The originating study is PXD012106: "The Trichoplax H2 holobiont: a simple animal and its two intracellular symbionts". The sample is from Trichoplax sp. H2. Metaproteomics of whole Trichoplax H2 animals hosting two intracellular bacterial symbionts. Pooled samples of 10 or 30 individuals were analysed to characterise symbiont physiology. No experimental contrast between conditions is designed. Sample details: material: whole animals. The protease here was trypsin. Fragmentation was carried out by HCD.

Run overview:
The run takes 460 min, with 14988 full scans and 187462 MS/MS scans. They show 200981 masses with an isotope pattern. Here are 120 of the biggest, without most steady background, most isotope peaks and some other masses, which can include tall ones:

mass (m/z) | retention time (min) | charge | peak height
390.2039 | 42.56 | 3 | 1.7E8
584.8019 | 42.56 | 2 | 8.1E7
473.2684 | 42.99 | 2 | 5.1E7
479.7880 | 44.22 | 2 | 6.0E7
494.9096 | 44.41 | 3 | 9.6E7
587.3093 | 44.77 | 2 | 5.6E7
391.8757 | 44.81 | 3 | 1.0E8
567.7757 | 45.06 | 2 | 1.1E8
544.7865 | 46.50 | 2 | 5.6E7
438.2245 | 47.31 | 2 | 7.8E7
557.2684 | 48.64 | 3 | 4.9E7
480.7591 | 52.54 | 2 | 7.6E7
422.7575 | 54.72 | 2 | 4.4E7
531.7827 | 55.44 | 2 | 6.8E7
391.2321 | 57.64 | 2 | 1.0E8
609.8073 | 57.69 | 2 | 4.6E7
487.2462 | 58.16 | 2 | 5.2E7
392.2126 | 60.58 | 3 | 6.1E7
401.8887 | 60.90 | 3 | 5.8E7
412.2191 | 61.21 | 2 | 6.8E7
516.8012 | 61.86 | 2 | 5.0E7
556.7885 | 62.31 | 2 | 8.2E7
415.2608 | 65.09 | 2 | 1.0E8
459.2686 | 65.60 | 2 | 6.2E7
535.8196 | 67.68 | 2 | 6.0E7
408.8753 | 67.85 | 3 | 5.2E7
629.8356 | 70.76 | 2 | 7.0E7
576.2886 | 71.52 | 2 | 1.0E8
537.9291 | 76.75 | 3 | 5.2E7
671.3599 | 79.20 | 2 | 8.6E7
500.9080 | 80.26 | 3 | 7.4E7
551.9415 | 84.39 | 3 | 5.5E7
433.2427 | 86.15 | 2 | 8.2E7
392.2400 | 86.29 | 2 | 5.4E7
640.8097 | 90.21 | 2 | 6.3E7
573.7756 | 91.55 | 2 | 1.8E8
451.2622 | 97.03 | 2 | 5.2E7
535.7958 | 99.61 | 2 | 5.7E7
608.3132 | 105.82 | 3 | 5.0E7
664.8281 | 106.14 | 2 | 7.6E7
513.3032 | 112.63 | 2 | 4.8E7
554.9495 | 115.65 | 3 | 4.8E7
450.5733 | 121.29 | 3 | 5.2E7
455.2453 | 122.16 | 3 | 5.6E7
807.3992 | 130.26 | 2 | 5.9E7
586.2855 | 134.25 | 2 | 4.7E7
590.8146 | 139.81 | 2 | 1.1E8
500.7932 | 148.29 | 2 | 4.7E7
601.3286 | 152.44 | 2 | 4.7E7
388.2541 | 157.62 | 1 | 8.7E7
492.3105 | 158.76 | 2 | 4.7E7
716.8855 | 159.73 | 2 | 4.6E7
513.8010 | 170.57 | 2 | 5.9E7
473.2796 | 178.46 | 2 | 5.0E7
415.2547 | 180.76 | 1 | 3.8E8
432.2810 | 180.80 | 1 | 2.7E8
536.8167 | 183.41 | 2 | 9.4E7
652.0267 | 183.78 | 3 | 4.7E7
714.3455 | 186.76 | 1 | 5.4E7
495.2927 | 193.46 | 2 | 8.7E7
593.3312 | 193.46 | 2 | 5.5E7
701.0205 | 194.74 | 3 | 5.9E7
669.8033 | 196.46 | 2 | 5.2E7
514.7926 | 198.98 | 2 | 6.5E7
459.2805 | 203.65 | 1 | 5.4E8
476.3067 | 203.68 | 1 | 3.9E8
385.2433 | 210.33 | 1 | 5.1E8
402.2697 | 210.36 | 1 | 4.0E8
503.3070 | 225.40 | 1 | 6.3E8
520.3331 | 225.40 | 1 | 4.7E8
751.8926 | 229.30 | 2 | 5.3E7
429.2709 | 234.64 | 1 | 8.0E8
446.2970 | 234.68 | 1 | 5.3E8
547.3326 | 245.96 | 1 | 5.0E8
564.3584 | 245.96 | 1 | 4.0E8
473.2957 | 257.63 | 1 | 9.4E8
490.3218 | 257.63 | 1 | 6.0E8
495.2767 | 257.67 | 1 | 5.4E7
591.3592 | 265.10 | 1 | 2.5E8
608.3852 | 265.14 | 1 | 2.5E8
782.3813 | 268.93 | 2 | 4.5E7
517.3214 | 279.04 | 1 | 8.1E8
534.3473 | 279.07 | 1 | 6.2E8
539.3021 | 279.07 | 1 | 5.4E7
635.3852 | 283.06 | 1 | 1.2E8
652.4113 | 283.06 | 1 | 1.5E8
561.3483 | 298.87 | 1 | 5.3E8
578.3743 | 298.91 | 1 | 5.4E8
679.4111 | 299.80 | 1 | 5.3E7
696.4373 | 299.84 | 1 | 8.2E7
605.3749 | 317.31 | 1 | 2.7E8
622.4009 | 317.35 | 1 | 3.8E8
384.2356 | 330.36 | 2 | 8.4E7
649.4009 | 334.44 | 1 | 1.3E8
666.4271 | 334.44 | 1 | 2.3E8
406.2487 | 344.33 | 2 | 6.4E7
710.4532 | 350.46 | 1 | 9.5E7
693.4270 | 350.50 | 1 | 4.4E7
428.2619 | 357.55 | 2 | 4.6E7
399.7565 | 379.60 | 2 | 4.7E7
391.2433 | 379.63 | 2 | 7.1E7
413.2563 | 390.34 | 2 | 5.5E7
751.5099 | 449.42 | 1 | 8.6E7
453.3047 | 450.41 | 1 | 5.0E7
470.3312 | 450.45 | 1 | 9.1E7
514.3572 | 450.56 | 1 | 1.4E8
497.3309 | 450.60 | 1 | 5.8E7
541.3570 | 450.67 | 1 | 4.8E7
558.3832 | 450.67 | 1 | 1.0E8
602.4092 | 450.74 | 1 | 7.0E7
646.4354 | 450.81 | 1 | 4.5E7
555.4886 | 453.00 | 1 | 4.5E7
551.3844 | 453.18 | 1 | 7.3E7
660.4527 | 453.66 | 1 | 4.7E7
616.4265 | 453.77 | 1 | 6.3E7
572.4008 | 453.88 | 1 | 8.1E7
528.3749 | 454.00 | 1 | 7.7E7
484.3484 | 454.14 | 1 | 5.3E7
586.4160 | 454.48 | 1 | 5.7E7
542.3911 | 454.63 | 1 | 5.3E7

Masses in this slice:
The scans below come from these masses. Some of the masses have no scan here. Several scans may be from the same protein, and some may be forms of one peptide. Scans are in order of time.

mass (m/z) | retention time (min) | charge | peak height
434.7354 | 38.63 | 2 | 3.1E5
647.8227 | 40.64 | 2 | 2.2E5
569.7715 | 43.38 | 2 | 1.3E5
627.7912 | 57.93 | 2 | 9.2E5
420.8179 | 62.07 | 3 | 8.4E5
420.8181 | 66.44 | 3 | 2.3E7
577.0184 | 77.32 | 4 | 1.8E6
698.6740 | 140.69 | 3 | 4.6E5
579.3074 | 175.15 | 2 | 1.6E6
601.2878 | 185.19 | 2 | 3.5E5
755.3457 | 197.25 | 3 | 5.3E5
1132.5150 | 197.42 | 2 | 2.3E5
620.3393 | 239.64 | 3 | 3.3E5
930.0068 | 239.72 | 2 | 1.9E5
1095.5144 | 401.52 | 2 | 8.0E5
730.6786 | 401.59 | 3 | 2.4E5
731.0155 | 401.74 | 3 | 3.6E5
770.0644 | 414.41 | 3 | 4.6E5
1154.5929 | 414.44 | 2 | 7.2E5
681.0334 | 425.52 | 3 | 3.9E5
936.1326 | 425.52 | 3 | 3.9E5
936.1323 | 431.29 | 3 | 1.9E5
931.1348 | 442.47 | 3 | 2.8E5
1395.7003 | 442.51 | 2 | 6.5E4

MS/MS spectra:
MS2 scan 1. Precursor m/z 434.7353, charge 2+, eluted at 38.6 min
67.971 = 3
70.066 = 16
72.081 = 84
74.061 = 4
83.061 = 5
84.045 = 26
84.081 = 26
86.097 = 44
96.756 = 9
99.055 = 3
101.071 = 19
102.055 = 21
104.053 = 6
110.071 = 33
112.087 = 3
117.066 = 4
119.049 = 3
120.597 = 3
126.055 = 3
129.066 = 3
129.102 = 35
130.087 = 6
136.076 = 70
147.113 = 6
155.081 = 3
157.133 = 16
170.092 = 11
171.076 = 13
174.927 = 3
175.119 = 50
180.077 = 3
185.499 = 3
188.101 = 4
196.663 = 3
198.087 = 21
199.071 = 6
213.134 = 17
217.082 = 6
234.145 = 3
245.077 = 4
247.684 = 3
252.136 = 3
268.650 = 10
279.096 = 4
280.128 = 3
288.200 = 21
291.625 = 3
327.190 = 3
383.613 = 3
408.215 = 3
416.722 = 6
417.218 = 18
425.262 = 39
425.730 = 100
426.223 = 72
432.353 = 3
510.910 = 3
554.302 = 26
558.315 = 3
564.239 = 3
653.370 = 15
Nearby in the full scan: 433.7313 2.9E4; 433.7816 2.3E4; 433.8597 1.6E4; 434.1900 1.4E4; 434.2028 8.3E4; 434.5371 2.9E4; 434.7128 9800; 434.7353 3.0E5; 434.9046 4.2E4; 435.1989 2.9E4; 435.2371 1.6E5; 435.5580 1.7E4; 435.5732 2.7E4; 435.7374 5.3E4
Proposed sequence: QSVEHLR
How sure: 98%
Not ruled out: nothing close
From: MI domain-containing protein (TRIADDRAFT_64126, B3S3I2, Trichoplax adhaerens)
Ions assigned: parent-H2O²⁺ 425.730, imm V 72.081, parent-NH3²⁺ 426.223, y1 175.119, imm L/I 86.097, y3 425.262, imm H 110.071, imm E-H2O 84.045, y4 554.302, imm E 102.055, y2 288.200, b2-H2O 198.087, a1 101.071, y5 653.370, y4-H2O²⁺ 268.650, b2-NH3 199.071, a2 188.101, y5²⁺ 327.190, imm R-NH3 112.087, b5-NH3 564.239

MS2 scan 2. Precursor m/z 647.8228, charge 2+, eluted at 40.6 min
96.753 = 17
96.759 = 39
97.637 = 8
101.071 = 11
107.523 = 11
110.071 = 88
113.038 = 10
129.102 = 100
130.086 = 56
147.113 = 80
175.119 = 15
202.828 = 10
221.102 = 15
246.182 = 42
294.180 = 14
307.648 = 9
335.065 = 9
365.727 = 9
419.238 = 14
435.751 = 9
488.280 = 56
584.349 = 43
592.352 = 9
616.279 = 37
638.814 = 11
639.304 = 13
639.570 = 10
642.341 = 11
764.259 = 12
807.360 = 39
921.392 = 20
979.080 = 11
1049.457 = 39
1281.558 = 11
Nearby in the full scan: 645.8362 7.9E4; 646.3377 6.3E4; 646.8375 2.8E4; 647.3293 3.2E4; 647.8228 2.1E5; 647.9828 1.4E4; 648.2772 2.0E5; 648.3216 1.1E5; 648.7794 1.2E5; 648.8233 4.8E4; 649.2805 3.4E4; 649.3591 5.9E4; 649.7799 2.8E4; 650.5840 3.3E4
Proposed sequence: RYVSEGDGGQVK
How sure: 90%
Not ruled out: nothing close
From: MI domain-containing protein (TRIADDRAFT_64126, B3S3I2, Trichoplax adhaerens)
Ions assigned: y1-H2O 129.102, y1 147.113, y1-NH3 130.086, y5 488.280, y2 246.182, b7 807.360, b10 1049.457, b9 921.392, b3 419.238, parent-NH3²⁺ 639.304, parent-H2O²⁺ 638.814, imm Q 101.071

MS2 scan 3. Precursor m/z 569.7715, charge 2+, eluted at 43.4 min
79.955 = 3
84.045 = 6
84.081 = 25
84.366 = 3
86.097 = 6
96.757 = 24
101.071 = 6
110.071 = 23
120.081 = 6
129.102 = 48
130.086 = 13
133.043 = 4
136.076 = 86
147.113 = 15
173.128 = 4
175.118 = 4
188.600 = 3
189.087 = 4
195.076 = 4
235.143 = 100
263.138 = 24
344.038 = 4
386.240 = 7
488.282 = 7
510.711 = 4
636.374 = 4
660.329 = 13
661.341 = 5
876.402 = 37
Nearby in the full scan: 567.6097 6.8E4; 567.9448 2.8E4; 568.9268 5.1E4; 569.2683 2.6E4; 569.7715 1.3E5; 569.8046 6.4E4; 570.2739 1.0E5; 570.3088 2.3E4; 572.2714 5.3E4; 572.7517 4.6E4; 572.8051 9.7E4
Relative to scan 2, this peptide measures about 156.10 Da lighter. The peaks in common include that scan's y1 and y5. Moved by the same mass: scan 2's b3 to 263.138 (b2 here).
Proposed sequence: YVSEGDGGQVK
How sure: 90%
Not ruled out: nothing close
From: MI domain-containing protein (TRIADDRAFT_64126, B3S3I2, Trichoplax adhaerens)
Ions assigned: a2 235.143, imm Y 136.076, y1-H2O 129.102, y9 876.402, imm K-NH3 84.081, b2 263.138, y1 147.113, y1-NH3 130.086, y7 660.329, y5 488.282, imm Q 101.071, imm E-H2O 84.045

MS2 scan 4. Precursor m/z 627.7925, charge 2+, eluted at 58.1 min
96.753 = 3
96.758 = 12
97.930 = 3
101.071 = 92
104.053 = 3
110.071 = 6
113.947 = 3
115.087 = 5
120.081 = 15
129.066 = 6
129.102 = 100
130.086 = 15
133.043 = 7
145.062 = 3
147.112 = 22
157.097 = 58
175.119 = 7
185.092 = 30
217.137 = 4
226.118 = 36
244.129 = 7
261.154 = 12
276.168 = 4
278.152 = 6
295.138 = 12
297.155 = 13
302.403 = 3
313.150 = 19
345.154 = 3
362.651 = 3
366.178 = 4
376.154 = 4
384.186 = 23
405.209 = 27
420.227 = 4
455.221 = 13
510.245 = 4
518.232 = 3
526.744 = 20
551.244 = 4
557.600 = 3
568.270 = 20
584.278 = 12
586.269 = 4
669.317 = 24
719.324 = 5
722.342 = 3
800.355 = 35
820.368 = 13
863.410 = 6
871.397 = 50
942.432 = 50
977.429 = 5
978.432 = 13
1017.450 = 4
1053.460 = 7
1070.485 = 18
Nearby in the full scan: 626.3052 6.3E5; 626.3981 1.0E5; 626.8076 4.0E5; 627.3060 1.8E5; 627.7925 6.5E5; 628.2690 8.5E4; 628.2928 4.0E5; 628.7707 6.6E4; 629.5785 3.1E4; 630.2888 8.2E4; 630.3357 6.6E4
Proposed sequence: SPQAAMTYGSNK
How sure: 99%
Not ruled out: nothing close
From: MI domain-containing protein (TRIADDRAFT_64126, B3S3I2, Trichoplax adhaerens)
Ions assigned: y1-H2O 129.102, imm Q 101.071, a2 157.097, y8 871.397, y9 942.432, internal-PQ 226.118, y7 800.355, b2 185.092, y4 405.209, y6 669.317, b4 384.186, y1 147.112, y5 568.270, y10-H2O²⁺ 526.744, b3 313.150, y10 1070.485, y1-NH3 130.086, internal-PQA 297.155, b5 455.221, y2 261.154, b3-H2O 295.138, y11²⁺ 584.278, y2-NH3 244.129, y10-NH3 1053.460, b4-H2O 366.178, b6 586.269, y5-NH3 551.244, imm M 104.053

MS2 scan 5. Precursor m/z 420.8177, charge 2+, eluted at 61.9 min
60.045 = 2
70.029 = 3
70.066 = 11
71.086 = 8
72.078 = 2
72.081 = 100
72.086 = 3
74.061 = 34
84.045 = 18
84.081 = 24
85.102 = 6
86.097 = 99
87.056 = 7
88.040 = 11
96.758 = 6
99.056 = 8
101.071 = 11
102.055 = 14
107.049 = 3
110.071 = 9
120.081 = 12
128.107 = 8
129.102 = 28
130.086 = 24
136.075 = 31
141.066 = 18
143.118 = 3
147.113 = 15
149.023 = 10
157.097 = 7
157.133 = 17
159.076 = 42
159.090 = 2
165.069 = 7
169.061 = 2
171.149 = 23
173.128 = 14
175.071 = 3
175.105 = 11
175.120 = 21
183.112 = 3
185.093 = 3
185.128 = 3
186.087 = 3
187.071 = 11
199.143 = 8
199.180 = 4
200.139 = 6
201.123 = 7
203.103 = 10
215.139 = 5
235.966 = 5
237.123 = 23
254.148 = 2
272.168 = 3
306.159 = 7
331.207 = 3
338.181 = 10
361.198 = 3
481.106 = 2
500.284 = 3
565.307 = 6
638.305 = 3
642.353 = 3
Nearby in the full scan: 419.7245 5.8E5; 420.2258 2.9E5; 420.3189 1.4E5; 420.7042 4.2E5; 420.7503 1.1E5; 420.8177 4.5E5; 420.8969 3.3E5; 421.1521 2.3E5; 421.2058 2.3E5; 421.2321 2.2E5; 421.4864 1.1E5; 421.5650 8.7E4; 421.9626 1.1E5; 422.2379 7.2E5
Proposed sequence: none found

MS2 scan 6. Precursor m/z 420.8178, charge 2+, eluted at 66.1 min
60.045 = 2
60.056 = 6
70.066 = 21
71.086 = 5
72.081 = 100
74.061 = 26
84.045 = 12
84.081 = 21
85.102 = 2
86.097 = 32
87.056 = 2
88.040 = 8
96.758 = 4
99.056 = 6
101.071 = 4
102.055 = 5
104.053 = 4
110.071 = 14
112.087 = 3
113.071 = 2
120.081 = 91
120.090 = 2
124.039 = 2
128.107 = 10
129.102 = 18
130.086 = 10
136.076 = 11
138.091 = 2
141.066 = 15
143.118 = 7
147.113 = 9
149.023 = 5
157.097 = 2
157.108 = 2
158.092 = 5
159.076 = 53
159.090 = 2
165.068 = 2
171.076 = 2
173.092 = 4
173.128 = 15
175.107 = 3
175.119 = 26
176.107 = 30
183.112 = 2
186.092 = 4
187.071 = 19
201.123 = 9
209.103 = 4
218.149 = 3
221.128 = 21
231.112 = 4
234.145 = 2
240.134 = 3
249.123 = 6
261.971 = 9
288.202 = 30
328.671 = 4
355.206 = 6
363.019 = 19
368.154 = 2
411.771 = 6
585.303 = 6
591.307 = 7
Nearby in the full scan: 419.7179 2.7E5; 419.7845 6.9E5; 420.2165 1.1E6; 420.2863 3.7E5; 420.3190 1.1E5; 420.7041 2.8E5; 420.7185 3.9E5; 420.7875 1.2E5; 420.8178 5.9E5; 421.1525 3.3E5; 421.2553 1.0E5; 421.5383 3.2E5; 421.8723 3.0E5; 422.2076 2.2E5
Proposed sequence: unassigned

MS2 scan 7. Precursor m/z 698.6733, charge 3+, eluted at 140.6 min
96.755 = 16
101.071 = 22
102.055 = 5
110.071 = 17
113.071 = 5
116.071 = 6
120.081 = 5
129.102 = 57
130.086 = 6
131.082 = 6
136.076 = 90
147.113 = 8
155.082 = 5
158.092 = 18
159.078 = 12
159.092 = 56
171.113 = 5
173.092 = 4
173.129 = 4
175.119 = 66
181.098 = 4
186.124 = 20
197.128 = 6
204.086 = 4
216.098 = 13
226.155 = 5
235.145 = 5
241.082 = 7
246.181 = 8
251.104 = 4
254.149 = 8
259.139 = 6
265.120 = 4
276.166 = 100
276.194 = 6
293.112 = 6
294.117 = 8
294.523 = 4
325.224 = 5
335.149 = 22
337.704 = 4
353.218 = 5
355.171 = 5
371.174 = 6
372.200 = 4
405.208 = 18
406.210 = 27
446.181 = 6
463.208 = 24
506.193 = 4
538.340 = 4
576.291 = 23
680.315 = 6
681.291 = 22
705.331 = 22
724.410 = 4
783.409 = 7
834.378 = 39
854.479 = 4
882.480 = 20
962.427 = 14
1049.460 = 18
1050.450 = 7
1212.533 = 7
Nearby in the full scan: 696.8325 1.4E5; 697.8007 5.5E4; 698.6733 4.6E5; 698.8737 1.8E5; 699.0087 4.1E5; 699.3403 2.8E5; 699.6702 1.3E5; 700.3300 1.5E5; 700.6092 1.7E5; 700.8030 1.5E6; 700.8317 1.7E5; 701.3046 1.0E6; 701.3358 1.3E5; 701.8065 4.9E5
Proposed sequence: GTWGKPGVVYSQEELQC(cam)R
How sure: 99%
Not ruled out: nothing close
From: MI domain-containing protein (TRIADDRAFT_64126, B3S3I2, Trichoplax adhaerens)
Ions assigned: imm Y 136.076, y1 175.119, imm W 159.092, y6 834.378, y3 463.208, y4 576.291, y5 705.331, y2 335.149, imm Q 101.071, b9 882.480, internal-GK 186.124, y1-NH3 158.092, y8 1049.460, y7 962.427, internal-SQ 216.098, b2 159.078, internal-PGV 254.149, y9 1212.533, b8 783.409, y3-NH3 446.181, a2 131.082, internal-PG 155.082, internal-KP 226.155, internal-PGVV 353.218, imm E 102.055, internal-YS 251.104, internal-WGK 372.200

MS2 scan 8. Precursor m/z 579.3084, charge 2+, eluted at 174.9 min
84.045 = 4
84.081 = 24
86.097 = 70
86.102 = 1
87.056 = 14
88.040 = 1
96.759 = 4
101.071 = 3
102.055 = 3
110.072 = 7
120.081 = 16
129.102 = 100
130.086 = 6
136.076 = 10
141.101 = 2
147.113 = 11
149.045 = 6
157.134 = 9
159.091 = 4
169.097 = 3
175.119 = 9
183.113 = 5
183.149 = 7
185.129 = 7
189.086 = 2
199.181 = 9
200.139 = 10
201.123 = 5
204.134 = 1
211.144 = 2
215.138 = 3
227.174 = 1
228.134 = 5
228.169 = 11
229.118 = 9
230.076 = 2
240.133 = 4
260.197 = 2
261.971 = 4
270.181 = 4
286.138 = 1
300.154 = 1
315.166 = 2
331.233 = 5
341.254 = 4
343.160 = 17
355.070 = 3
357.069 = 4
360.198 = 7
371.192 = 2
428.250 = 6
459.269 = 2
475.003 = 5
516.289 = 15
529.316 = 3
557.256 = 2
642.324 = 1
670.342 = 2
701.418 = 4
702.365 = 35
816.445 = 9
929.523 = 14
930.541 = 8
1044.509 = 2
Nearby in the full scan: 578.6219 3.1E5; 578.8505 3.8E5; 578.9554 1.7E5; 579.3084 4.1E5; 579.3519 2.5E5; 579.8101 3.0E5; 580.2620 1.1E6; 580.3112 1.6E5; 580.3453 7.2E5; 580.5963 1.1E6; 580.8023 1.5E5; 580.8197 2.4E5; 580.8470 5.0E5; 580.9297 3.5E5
Proposed sequence: LDNIWGVGGAR
How sure: 99%
Not ruled out: nothing close
From: MI domain-containing protein (TRIADDRAFT_64126, B3S3I2, Trichoplax adhaerens)
Ions assigned: imm L/I 86.097, y7 702.365, b3 343.160, y6 516.289, imm N 87.056, b2 229.118, y1 175.119, y4 360.198, a2 201.123, imm W 159.091, y5 459.269, y10 1044.509, a3 315.166, imm D 88.040, b5 642.324
Probable co-eluting peptide: VKIDALADALK [z=2] - y1 147.113, b2 228.169, y2 260.197, y3 331.233, b3 341.254, y7 701.418, y8 816.445

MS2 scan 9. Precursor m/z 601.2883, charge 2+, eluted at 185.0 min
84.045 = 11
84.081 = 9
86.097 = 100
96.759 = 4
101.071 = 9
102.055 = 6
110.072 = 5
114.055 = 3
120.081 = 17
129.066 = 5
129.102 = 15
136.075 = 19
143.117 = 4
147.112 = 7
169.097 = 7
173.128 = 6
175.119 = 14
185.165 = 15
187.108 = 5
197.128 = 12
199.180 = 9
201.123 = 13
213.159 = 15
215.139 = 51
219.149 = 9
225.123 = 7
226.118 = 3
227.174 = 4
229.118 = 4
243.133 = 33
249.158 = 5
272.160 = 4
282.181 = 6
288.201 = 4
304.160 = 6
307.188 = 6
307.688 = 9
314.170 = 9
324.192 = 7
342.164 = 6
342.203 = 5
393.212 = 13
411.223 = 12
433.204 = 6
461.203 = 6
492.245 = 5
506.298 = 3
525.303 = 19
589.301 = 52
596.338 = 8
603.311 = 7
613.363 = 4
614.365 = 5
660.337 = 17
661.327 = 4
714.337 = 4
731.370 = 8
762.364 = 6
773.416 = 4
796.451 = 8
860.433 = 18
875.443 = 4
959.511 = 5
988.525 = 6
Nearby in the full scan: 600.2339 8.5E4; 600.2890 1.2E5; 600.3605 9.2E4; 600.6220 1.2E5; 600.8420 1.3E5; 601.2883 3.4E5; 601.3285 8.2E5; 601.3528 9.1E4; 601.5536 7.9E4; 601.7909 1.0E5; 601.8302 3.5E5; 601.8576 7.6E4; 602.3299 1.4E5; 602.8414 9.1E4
Proposed sequence: (ac)-ADIEQGIEER
How sure: 99%
Not ruled out: nothing close
From: MI domain-containing protein (TRIADDRAFT_64126, B3S3I2, Trichoplax adhaerens)
Ions assigned: imm L/I 86.097, y1 175.119, imm E-H2O 84.045, imm Q 101.071, a3 314.170, y6 731.370, y5 603.311, y2 304.160, b3 342.164, imm E 102.055, y3 433.204, y6-NH3 714.337, b1 114.055
Probable co-eluting peptide: EIVSLAPPTM(ox)K [z=2] - y1 147.112, b2 243.133, b3 342.203, y4 492.245, y5 589.301, y6 660.337

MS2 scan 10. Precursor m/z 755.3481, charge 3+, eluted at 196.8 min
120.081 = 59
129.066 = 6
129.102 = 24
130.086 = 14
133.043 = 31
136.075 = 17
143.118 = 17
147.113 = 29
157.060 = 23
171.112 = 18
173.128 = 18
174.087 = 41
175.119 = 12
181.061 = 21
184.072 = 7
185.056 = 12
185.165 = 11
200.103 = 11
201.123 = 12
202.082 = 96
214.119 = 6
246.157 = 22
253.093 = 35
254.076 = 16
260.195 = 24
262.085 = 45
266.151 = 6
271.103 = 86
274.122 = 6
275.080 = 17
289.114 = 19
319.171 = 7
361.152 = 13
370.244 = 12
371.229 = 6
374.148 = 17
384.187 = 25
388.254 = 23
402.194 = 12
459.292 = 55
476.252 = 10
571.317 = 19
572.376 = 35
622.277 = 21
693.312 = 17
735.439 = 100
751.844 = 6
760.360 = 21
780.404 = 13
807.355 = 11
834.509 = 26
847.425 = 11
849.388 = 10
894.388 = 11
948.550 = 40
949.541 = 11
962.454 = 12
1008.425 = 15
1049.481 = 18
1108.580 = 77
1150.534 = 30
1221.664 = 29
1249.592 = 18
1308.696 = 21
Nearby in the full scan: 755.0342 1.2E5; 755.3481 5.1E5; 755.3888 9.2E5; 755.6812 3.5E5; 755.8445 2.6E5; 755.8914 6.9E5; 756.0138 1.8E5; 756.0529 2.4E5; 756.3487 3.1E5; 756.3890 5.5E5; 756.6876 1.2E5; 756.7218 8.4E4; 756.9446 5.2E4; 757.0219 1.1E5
Proposed sequence: AVADDC(cam)LPPAFVNSNASSESGR
How sure: 90%
Not ruled out: nothing close
From: MI domain-containing protein (TRIADDRAFT_64126, B3S3I2, Trichoplax adhaerens)
Ions assigned: imm F 120.081, imm C(cam) 133.043, y6 622.277, y15²⁺ 760.360, b2 171.112, y7 693.312, a2 143.118, y10 1008.425, y1 175.119, y8 807.355, y9 894.388, y3 319.171, y15-NH3²⁺ 751.844
Probable co-eluting peptide: NSSLC(cam)NVYLAQLK [z=2] - y1 147.113, b2 202.082, y2 260.195, b3 289.114, y3 388.254, b4 402.194, y4 459.292, y5 572.376, y6 735.439, y7 834.509, y8 948.550, y9 1108.580, y10 1221.664, y11 1308.696

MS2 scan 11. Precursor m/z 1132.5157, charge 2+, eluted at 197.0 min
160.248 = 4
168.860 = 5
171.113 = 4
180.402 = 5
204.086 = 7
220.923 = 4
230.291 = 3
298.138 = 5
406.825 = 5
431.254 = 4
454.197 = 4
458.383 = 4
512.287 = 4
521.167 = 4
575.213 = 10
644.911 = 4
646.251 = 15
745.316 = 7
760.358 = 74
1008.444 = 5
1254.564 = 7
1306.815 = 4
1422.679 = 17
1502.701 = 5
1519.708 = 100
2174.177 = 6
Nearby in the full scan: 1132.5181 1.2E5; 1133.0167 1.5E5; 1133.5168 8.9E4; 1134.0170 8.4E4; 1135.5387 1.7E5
Proposed sequence: AVADDC(cam)LPPAFVNSNASSESGR
How sure: 60%
Not ruled out: something else 40%
From: MI domain-containing protein (TRIADDRAFT_64126, B3S3I2, Trichoplax adhaerens), if the peptide is right
Ions assigned: y15 1519.708, y15²⁺ 760.358, y12 1254.564, b7 745.316, b5-H2O 454.197, internal-PPAFV 512.287, b2 171.113

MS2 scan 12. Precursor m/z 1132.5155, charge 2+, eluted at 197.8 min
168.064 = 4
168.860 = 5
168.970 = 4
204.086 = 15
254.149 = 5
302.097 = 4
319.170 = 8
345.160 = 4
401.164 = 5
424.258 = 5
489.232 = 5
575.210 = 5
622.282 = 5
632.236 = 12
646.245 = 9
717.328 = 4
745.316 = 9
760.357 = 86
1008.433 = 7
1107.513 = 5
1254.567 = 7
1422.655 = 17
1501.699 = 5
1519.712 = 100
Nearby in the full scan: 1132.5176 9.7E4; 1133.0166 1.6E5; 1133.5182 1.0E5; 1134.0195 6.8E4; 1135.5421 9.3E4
Same neutral mass as scan 10, in a different charge state. Shared peaks include that scan's y3, y6, y10 and y15²⁺.
Proposed sequence: AVADDC(cam)LPPAFVNSNASSESGR
How sure: 90%
Not ruled out: nothing close
From: MI domain-containing protein (TRIADDRAFT_64126, B3S3I2, Trichoplax adhaerens)
Ions assigned: y15 1519.712, y15²⁺ 760.357, y14 1422.655, b6 632.236, b7 745.316, y3 319.170, y10 1008.433, y12 1254.567, y15-H2O 1501.699, y6 622.282, internal-VADD 401.164, internal-ADD 302.097

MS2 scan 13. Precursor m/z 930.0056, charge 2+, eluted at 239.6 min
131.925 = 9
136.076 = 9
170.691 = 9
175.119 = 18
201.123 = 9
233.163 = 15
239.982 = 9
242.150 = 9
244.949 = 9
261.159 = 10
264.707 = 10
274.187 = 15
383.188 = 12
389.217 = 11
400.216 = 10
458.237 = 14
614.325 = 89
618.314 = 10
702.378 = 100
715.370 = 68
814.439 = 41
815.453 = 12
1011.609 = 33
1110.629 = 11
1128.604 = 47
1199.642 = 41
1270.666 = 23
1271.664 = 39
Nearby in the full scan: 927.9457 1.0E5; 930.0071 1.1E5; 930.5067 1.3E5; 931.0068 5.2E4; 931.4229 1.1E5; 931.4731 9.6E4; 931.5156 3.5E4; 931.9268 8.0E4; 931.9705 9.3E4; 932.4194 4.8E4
Proposed sequence: FLQSLAASNIVTPNEVR
How sure: 99%
Not ruled out: nothing close
From: MI domain-containing protein (TRIADDRAFT_64126, B3S3I2, Trichoplax adhaerens)
Ions assigned: y5 614.325, y6 715.370, y10 1128.604, y7 814.439, y11 1199.642, y12 1270.666, y1 175.119, a2 233.163, y2 274.187, b4-H2O 458.237, b3 389.217, b2 261.159, internal-QSLA 400.216, internal-LQ 242.150, internal-SL 201.123

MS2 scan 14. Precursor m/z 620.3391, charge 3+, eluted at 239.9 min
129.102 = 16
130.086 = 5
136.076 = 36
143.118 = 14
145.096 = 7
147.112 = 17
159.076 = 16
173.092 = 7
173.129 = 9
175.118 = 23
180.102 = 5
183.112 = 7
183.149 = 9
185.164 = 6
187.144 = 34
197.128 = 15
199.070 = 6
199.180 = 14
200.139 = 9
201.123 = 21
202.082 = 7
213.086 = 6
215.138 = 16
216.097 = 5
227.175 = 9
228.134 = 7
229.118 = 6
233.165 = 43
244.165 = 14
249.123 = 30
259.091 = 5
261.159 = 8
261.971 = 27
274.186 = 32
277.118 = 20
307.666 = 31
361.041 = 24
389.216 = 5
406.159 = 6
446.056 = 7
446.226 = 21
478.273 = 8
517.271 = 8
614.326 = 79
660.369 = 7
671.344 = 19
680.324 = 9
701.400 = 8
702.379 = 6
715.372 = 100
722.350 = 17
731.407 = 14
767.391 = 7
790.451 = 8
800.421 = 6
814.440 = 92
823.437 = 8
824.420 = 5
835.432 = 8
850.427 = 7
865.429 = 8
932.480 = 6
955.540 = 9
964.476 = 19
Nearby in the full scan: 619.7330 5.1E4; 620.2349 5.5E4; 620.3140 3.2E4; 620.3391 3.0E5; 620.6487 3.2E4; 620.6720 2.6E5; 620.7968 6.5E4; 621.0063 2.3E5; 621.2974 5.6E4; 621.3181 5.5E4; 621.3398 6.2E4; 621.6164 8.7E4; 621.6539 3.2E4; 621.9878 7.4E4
Same neutral mass as scan 13, in a different charge state and at about the same time. Shared peaks include that scan's b2, b3, y1, y2, y5, y6 and y7.
Proposed sequence: FLQSLAASNIVTPNEVR
How sure: 99%
Not ruled out: nothing close
From: MI domain-containing protein (TRIADDRAFT_64126, B3S3I2, Trichoplax adhaerens)
Ions assigned: y6 715.372, y7 814.440, y5 614.326, a2 233.165, y2 274.186, y5²⁺ 307.666, y1 175.118, internal-SL 201.123, internal-AS 159.076, b7 731.407, internal-SL-CO 173.129, internal-NI-CO 200.139, y4 517.271, b2 261.159, internal-NI 228.134, b6 660.369, internal-SL-H2O 183.112, internal-SN 202.082, b9 932.480, b8-H2O 800.421, internal-EV 229.118, internal-QS 216.097, b3 389.216

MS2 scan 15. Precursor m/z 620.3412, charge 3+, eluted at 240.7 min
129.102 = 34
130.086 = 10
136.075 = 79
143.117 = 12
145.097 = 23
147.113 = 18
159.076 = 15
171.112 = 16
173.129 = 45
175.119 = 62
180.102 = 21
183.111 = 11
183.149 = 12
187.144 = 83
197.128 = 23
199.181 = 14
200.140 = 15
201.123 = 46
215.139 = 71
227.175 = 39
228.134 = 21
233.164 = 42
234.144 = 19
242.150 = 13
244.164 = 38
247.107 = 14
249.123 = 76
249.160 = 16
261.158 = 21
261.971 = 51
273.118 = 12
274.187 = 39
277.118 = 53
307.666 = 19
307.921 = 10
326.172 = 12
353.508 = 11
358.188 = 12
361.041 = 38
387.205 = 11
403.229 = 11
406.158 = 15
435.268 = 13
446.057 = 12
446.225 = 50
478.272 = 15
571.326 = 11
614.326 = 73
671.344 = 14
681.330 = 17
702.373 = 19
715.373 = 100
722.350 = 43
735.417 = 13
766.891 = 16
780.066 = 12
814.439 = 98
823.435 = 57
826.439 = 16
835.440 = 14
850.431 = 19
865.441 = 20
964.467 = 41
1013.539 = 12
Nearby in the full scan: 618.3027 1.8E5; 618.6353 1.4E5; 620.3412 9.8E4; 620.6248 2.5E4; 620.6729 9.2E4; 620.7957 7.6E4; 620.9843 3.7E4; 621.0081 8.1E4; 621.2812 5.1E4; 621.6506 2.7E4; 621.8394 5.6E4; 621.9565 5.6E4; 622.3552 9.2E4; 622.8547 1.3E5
The same neutral mass as scan 13, in a different charge state. Recurring here: scan 13's b2, y1, y2, y5, y6 and y7.
Proposed sequence: FLQSLAASNIVTPNEVR
How sure: 90%
Not ruled out: nothing close
From: MI domain-containing protein (TRIADDRAFT_64126, B3S3I2, Trichoplax adhaerens)
Ions assigned: y6 715.373, y7 814.439, y5 614.326, y1 175.119, a2 233.164, y2 274.187, b2 261.158, y5²⁺ 307.666, y6²⁺ 358.188, internal-ASN 273.118, y3 403.229, b5-H2O 571.326

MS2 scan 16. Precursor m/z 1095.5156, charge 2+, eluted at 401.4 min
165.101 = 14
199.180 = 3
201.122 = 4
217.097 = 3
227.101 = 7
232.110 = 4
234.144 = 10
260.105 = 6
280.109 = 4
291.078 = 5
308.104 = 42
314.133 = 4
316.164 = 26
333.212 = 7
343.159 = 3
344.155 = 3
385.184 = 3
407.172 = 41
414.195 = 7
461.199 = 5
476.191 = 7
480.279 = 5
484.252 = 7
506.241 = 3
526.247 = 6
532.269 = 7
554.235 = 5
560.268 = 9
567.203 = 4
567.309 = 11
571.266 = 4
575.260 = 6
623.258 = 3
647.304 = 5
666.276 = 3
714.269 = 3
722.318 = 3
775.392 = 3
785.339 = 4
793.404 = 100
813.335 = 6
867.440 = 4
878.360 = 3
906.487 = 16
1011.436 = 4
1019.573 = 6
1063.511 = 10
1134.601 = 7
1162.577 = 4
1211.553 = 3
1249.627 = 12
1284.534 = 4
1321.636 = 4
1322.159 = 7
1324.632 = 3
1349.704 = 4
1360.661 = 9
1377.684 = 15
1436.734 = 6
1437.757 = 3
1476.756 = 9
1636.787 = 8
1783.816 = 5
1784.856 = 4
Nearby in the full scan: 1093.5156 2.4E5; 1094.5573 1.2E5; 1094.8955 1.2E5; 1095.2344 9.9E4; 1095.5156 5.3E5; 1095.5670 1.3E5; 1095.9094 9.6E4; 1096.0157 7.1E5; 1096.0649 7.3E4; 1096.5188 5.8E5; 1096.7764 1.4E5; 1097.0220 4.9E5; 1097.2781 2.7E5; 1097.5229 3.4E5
Proposed sequence: FC(cam)VFC(cam)VQDDIIPESFVSK
How sure: 99%
Not ruled out: nothing close
From: MI domain-containing protein (TRIADDRAFT_64126, B3S3I2, Trichoplax adhaerens)
Ions assigned: y7 793.404, b2 308.104, b3 407.172, y8 906.487, y12 1377.684, y11 1249.627, y5 567.309, y2 234.144, y12-NH3 1360.661, y13 1476.756, internal-PESFV 560.268, y14 1636.787, y3 333.212, internal-PE 227.101, y10 1134.601, internal-C(cam)V 260.105, y9 1019.573, a4 526.247, b6 813.335, y4 480.279, internal-PESF 461.199, b4 554.235, internal-PESFVS 647.304, a2 280.109, internal-C(cam)V-CO 232.110, internal-PES 314.133, internal-C(cam)VFC(cam) 567.203, b10 1284.534, a6 785.339, b5 714.269, internal-VQD 343.159, y7-H2O 775.392, internal-VFC(cam)V 506.241

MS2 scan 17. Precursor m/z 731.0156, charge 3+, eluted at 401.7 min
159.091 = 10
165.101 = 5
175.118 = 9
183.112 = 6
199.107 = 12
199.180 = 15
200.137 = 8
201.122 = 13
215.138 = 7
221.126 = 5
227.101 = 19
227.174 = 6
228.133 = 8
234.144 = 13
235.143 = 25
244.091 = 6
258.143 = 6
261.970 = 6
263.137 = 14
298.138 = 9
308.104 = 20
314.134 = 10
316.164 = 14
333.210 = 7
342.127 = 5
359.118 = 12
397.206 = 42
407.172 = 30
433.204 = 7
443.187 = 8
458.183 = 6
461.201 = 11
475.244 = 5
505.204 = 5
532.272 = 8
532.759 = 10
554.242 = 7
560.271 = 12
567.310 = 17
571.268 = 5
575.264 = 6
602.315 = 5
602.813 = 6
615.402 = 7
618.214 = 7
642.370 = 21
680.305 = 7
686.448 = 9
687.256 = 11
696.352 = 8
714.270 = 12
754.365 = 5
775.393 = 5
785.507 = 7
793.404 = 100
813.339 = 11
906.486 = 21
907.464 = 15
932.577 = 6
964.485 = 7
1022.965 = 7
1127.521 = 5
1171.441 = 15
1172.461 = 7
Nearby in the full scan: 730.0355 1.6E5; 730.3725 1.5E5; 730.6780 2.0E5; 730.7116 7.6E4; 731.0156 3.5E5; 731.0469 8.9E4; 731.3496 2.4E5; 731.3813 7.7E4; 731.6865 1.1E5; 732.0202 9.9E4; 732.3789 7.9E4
Proposed sequence: FC(cam)VFC(cam)VQDDIIPESFVSK with an M+1 precursor
How sure: 99%
Not ruled out: nothing close
From: MI domain-containing protein (TRIADDRAFT_64126, B3S3I2, Trichoplax adhaerens)
Ions assigned: y7 793.404, y7²⁺ 397.206, b3 407.172, y8 906.486, b2 308.104, internal-PE 227.101, y5 567.310, internal-II-CO 199.180, b9 1171.441, y2 234.144, internal-PE-CO 199.107, b5 714.270, internal-QDD 359.118, internal-PESFV 560.271, b6 813.339, internal-PESF 461.201, internal-PES 314.134, internal-VQ-CO 200.137, y6 696.352, internal-VQ 228.133, y3 333.210, b4 554.242, internal-II 227.174, internal-QD 244.091, internal-VQDD 458.183, y7-H2O 775.393

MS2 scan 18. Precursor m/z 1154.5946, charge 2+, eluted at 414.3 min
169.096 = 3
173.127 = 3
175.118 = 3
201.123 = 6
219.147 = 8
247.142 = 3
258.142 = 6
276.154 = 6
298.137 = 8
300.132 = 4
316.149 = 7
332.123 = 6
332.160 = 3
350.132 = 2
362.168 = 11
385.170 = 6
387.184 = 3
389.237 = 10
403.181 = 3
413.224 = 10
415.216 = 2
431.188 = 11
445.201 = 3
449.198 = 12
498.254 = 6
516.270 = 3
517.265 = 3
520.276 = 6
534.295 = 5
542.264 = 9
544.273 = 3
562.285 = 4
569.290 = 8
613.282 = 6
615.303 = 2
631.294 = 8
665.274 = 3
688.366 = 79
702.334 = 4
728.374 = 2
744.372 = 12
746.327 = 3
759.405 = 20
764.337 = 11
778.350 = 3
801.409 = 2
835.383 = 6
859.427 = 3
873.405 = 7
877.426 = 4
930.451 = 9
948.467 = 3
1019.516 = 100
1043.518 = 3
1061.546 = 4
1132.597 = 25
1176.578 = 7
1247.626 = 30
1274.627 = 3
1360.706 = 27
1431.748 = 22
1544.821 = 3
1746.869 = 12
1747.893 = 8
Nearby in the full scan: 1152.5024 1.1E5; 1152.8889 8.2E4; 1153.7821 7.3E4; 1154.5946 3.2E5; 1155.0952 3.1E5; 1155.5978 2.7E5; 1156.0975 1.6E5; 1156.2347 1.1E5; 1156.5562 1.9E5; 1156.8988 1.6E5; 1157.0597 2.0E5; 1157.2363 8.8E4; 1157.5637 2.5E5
Proposed sequence: VFDSISDLALDIPYAPAMLEK
How sure: 99%
Not ruled out: nothing close
From: MI domain-containing protein (TRIADDRAFT_64126, B3S3I2, Trichoplax adhaerens)
Ions assigned: y9 1019.516, y6 688.366, y11 1247.626, y12 1360.706, y10 1132.597, y13 1431.748, y7 759.405, b4 449.198, y16 1746.869, b3 362.168, b7 764.337, b4-H2O 431.188, y3 389.237, internal-PAMLE 542.264, b9-H2O 930.451, internal-DSI-H2O 298.137, b6-H2O 631.294, a2 219.147, internal-DSI 316.149, b11 1176.578, y2 276.154, internal-SI 201.123, internal-FDS-H2O 332.123, y4 520.276, y2-H2O 258.142, b5 562.285, b8 877.426, b10 1061.546, b2 247.142, internal-SDLA 387.184, internal-SI-CO 173.127, b7-H2O 746.327, y14 1544.821, internal-PYA 332.160, b5-H2O 544.273, b8-H2O 859.427, b10-H2O 1043.518, b9 948.467, internal-AP 169.096, internal-DSIS 403.181, y11-H2O²⁺ 615.303, internal-FDS 350.132

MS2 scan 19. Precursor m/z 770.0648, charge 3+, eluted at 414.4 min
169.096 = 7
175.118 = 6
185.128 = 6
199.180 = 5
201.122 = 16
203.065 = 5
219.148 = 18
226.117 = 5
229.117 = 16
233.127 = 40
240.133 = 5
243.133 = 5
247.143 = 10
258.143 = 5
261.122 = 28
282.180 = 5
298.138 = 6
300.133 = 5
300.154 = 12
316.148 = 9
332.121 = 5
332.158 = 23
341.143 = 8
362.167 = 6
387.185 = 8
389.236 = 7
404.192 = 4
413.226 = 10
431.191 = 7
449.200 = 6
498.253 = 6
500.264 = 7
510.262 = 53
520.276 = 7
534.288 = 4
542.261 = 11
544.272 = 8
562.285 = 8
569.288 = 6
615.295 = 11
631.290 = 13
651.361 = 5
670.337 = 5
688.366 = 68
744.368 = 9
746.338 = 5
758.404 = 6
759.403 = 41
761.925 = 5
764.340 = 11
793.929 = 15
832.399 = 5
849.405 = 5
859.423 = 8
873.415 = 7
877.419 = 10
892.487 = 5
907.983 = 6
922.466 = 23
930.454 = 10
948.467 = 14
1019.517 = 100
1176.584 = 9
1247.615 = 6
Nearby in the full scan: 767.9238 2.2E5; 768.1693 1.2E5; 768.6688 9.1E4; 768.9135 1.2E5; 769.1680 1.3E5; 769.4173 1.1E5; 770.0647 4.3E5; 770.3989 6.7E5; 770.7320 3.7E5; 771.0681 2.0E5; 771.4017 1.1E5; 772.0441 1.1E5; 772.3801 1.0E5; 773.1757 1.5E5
Same neutral mass as scan 18, in a different charge state and at about the same time. Shared peaks include scan 18's b8, b9, y3, y4, y6, y7, y9 and y11.
Proposed sequence: VFDSISDLALDIPYAPAMLEK
How sure: 99%
Not ruled out: nothing close
From: MI domain-containing protein (TRIADDRAFT_64126, B3S3I2, Trichoplax adhaerens)
Ions assigned: y9 1019.517, y6 688.366, y9²⁺ 510.262, y7 759.403, internal-PY-CO 233.127, internal-PY 261.122, y8 922.466, internal-PYA 332.158, a2 219.148, internal-DL 229.117, internal-SI 201.122, b9 948.467, internal-PYAPAM 631.290, internal-DLA 300.154, b7 764.340, internal-PAMLE 542.261, b9-H2O 930.454, b8 877.419, b2 247.143, internal-DSI 316.148, internal-SDLA 387.185, b5 562.285, b5-H2O 544.272, b8-H2O 859.423, internal-AP 169.096, y4 520.276, b4-H2O 431.191, y3 389.236, internal-DSI-H2O 298.138, b3 362.167, b4 449.200, y11 1247.615, internal-LA 185.128, y2-H2O 258.143, internal-APA 240.133, b7-H2O 746.338, internal-DS 203.065, internal-LE 243.133, internal-PAM 300.133, a5 534.288

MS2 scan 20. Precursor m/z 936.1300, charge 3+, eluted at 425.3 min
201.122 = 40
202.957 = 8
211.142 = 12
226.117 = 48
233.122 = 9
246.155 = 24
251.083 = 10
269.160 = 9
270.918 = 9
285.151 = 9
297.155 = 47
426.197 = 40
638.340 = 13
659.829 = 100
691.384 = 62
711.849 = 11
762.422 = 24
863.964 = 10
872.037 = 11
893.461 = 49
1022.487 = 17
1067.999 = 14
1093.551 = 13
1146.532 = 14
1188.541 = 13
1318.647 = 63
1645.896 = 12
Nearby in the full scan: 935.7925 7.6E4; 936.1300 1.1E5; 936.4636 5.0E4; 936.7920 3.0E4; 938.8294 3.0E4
Proposed sequence: DILNSLDDM(ox)ILDIPGAAEMAGQFIAR with an M+1 precursor
How sure: 90%
Not ruled out: nothing close
From: MI domain-containing protein (TRIADDRAFT_64126, B3S3I2, Trichoplax adhaerens)
Ions assigned: y13²⁺ 659.829, y13 1318.647, y6 691.384, y8 893.461, internal-PGA 226.117, internal-PGAA 297.155, internal-PGAAE 426.197, a2 201.122, y7 762.422, y2 246.155, b10 1146.532, internal-IP 211.142

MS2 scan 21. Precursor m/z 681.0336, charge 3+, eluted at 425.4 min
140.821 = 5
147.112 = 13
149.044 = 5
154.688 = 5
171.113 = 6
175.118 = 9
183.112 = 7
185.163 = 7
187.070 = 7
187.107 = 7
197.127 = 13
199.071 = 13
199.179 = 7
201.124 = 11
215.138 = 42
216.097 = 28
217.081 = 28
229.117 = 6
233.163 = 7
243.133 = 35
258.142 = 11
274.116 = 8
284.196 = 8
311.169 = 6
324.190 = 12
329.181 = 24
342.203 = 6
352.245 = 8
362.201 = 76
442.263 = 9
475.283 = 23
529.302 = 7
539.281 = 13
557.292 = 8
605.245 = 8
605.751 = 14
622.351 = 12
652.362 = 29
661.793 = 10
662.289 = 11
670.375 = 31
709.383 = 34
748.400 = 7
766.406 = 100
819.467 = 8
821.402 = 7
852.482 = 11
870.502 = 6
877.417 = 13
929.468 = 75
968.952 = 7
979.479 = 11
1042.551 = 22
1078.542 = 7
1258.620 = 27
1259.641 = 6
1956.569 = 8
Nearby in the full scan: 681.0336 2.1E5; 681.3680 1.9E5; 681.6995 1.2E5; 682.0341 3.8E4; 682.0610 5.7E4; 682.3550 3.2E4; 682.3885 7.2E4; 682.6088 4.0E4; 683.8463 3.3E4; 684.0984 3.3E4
Proposed sequence: ELVSQLISELYGSFISQK
How sure: 99%
Not ruled out: nothing close
From: MI domain-containing protein (TRIADDRAFT_64126, B3S3I2, Trichoplax adhaerens)
Ions assigned: y7 766.406, y3 362.201, y8 929.468, a2 215.138, b2 243.133, y6 709.383, b6 670.375, b6-H2O 652.362, internal-SQ 216.097, internal-SE 217.081, y11 1258.620, internal-SQL 329.181, y4 475.283, y9 1042.551, y1 147.112, b5-H2O 539.281, internal-SE-H2O 199.071, b3-H2O 324.190, y5 622.351, internal-IS 201.124, b8-H2O 852.482, y2-NH3 258.142, internal-SQLI 442.263, b5 557.292, internal-VS 187.107, y7-H2O 748.400, internal-IS-H2O 183.112, b3 342.203, b8 870.502, internal-SQL-H2O 311.169

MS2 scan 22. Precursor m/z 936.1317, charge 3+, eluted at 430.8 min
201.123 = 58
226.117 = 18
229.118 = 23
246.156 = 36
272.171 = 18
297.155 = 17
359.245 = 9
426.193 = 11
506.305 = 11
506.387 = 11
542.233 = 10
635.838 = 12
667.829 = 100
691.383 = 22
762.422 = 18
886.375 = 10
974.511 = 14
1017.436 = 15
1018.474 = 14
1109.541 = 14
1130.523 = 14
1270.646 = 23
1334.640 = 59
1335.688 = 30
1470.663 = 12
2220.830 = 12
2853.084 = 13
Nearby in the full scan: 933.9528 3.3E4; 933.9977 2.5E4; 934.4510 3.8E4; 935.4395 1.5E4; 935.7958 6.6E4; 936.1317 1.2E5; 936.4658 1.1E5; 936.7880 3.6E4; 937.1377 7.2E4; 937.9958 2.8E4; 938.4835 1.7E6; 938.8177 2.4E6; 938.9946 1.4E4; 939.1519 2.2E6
Proposed sequence: DILNSLDDMILDIPGAAEM(ox)AGQFIAR with an M+1 precursor
How sure: 90%
Not ruled out: nothing close
From: MI domain-containing protein (TRIADDRAFT_64126, B3S3I2, Trichoplax adhaerens)
Ions assigned: y13²⁺ 667.829, y13 1334.640, a2 201.123, y2 246.156, b2 229.118, y13-CH4SO 1270.646, y6 691.383, y7 762.422, internal-PGA 226.117, internal-PGAA 297.155, b9 1017.436, y10 1109.541, b10 1130.523, internal-PGAAE 426.193, y4 506.305, y3 359.245

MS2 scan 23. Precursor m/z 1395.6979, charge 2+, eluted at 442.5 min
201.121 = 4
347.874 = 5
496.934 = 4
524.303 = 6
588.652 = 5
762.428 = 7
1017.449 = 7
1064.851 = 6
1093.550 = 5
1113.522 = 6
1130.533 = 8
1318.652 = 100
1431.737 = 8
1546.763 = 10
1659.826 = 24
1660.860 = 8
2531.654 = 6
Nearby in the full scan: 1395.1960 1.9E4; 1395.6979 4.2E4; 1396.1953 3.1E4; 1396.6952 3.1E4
Proposed sequence: DILNSLDDMILDIPGAAEMAGQFIAR with an M+1 precursor
How sure: 90%
Not ruled out: nothing close
From: MI domain-containing protein (TRIADDRAFT_64126, B3S3I2, Trichoplax adhaerens)
Ions assigned: y13 1318.652, y16 1659.826, y15 1546.763, y14 1431.737, b10 1130.533, y7 762.428, b9 1017.449, b10-NH3 1113.522, y10 1093.550, a2 201.121

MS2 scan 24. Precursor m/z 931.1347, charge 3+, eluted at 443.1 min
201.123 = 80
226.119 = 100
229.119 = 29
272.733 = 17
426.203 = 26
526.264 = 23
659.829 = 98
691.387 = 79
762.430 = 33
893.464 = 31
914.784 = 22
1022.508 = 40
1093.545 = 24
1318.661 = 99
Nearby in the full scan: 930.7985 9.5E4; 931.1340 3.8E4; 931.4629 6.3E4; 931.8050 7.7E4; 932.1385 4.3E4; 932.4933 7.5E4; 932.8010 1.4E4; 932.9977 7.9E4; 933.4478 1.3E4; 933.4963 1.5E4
Proposed sequence: DILNSLDDMILDIPGAAEMAGQFIAR with an M+2 precursor
How sure: 90%
Not ruled out: nothing close
From: MI domain-containing protein (TRIADDRAFT_64126, B3S3I2, Trichoplax adhaerens)
Ions assigned: internal-PGA 226.119, y13 1318.661, y13²⁺ 659.829, a2 201.123, y6 691.387, y9 1022.508, y7 762.430, y8 893.464, b2 229.119, y10 1093.545

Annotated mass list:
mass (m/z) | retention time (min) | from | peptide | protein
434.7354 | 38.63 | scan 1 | QSVEHLR | MI domain-containing protein (B3S3I2)
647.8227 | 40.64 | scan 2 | RYVSEGDGGQVK | MI domain-containing protein (B3S3I2)
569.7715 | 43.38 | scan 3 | YVSEGDGGQVK | MI domain-containing protein (B3S3I2)
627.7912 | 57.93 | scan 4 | SPQAAMTYGSNK | MI domain-containing protein (B3S3I2)
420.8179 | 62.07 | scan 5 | unassigned | -
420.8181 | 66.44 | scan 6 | unassigned | -
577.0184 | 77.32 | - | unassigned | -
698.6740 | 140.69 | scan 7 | GTWGKPGVVYSQEELQC(cam)R | MI domain-containing protein (B3S3I2)
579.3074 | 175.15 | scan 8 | LDNIWGVGGAR | MI domain-containing protein (B3S3I2)
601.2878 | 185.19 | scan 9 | (ac)-ADIEQGIEER | MI domain-containing protein (B3S3I2)
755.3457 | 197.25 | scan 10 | AVADDC(cam)LPPAFVNSNASSESGR | MI domain-containing protein (B3S3I2)
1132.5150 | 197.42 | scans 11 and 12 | AVADDC(cam)LPPAFVNSNASSESGR | MI domain-containing protein (B3S3I2)
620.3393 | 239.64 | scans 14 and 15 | FLQSLAASNIVTPNEVR | MI domain-containing protein (B3S3I2)
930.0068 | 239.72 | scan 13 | FLQSLAASNIVTPNEVR | MI domain-containing protein (B3S3I2)
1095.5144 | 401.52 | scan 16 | FC(cam)VFC(cam)VQDDIIPESFVSK | MI domain-containing protein (B3S3I2)
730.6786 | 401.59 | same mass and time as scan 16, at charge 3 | FC(cam)VFC(cam)VQDDIIPESFVSK | MI domain-containing protein (B3S3I2)
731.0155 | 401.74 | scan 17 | FC(cam)VFC(cam)VQDDIIPESFVSK with an M+1 precursor | MI domain-containing protein (B3S3I2)
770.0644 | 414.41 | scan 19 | VFDSISDLALDIPYAPAMLEK | MI domain-containing protein (B3S3I2)
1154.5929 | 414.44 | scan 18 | VFDSISDLALDIPYAPAMLEK | MI domain-containing protein (B3S3I2)
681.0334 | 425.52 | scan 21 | ELVSQLISELYGSFISQK | MI domain-containing protein (B3S3I2)
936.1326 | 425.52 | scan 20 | DILNSLDDM(ox)ILDIPGAAEMAGQFIAR with an M+1 precursor | MI domain-containing protein (B3S3I2)
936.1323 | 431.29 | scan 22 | DILNSLDDMILDIPGAAEM(ox)AGQFIAR with an M+1 precursor | MI domain-containing protein (B3S3I2)
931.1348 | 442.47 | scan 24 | DILNSLDDMILDIPGAAEMAGQFIAR with an M+2 precursor | MI domain-containing protein (B3S3I2)
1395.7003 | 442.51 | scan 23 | DILNSLDDMILDIPGAAEMAGQFIAR with an M+1 precursor | MI domain-containing protein (B3S3I2)

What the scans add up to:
- Scans 1, 2, 3, 4, 7, 8, 9, 10, 12, 13, 14, 15, 16, 17, 18, 19, 20, 21, 22, 23 and 24: 13 peptides of MI domain-containing protein (TRIADDRAFT_64126, B3S3I2, Trichoplax adhaerens). These scans cover residues 2-11, 47-58, 84-101, 181-198, 206-253, 272-289, 327-343, 349-387 and 395-406 of its 415 residues. Scan 11 may belong here too.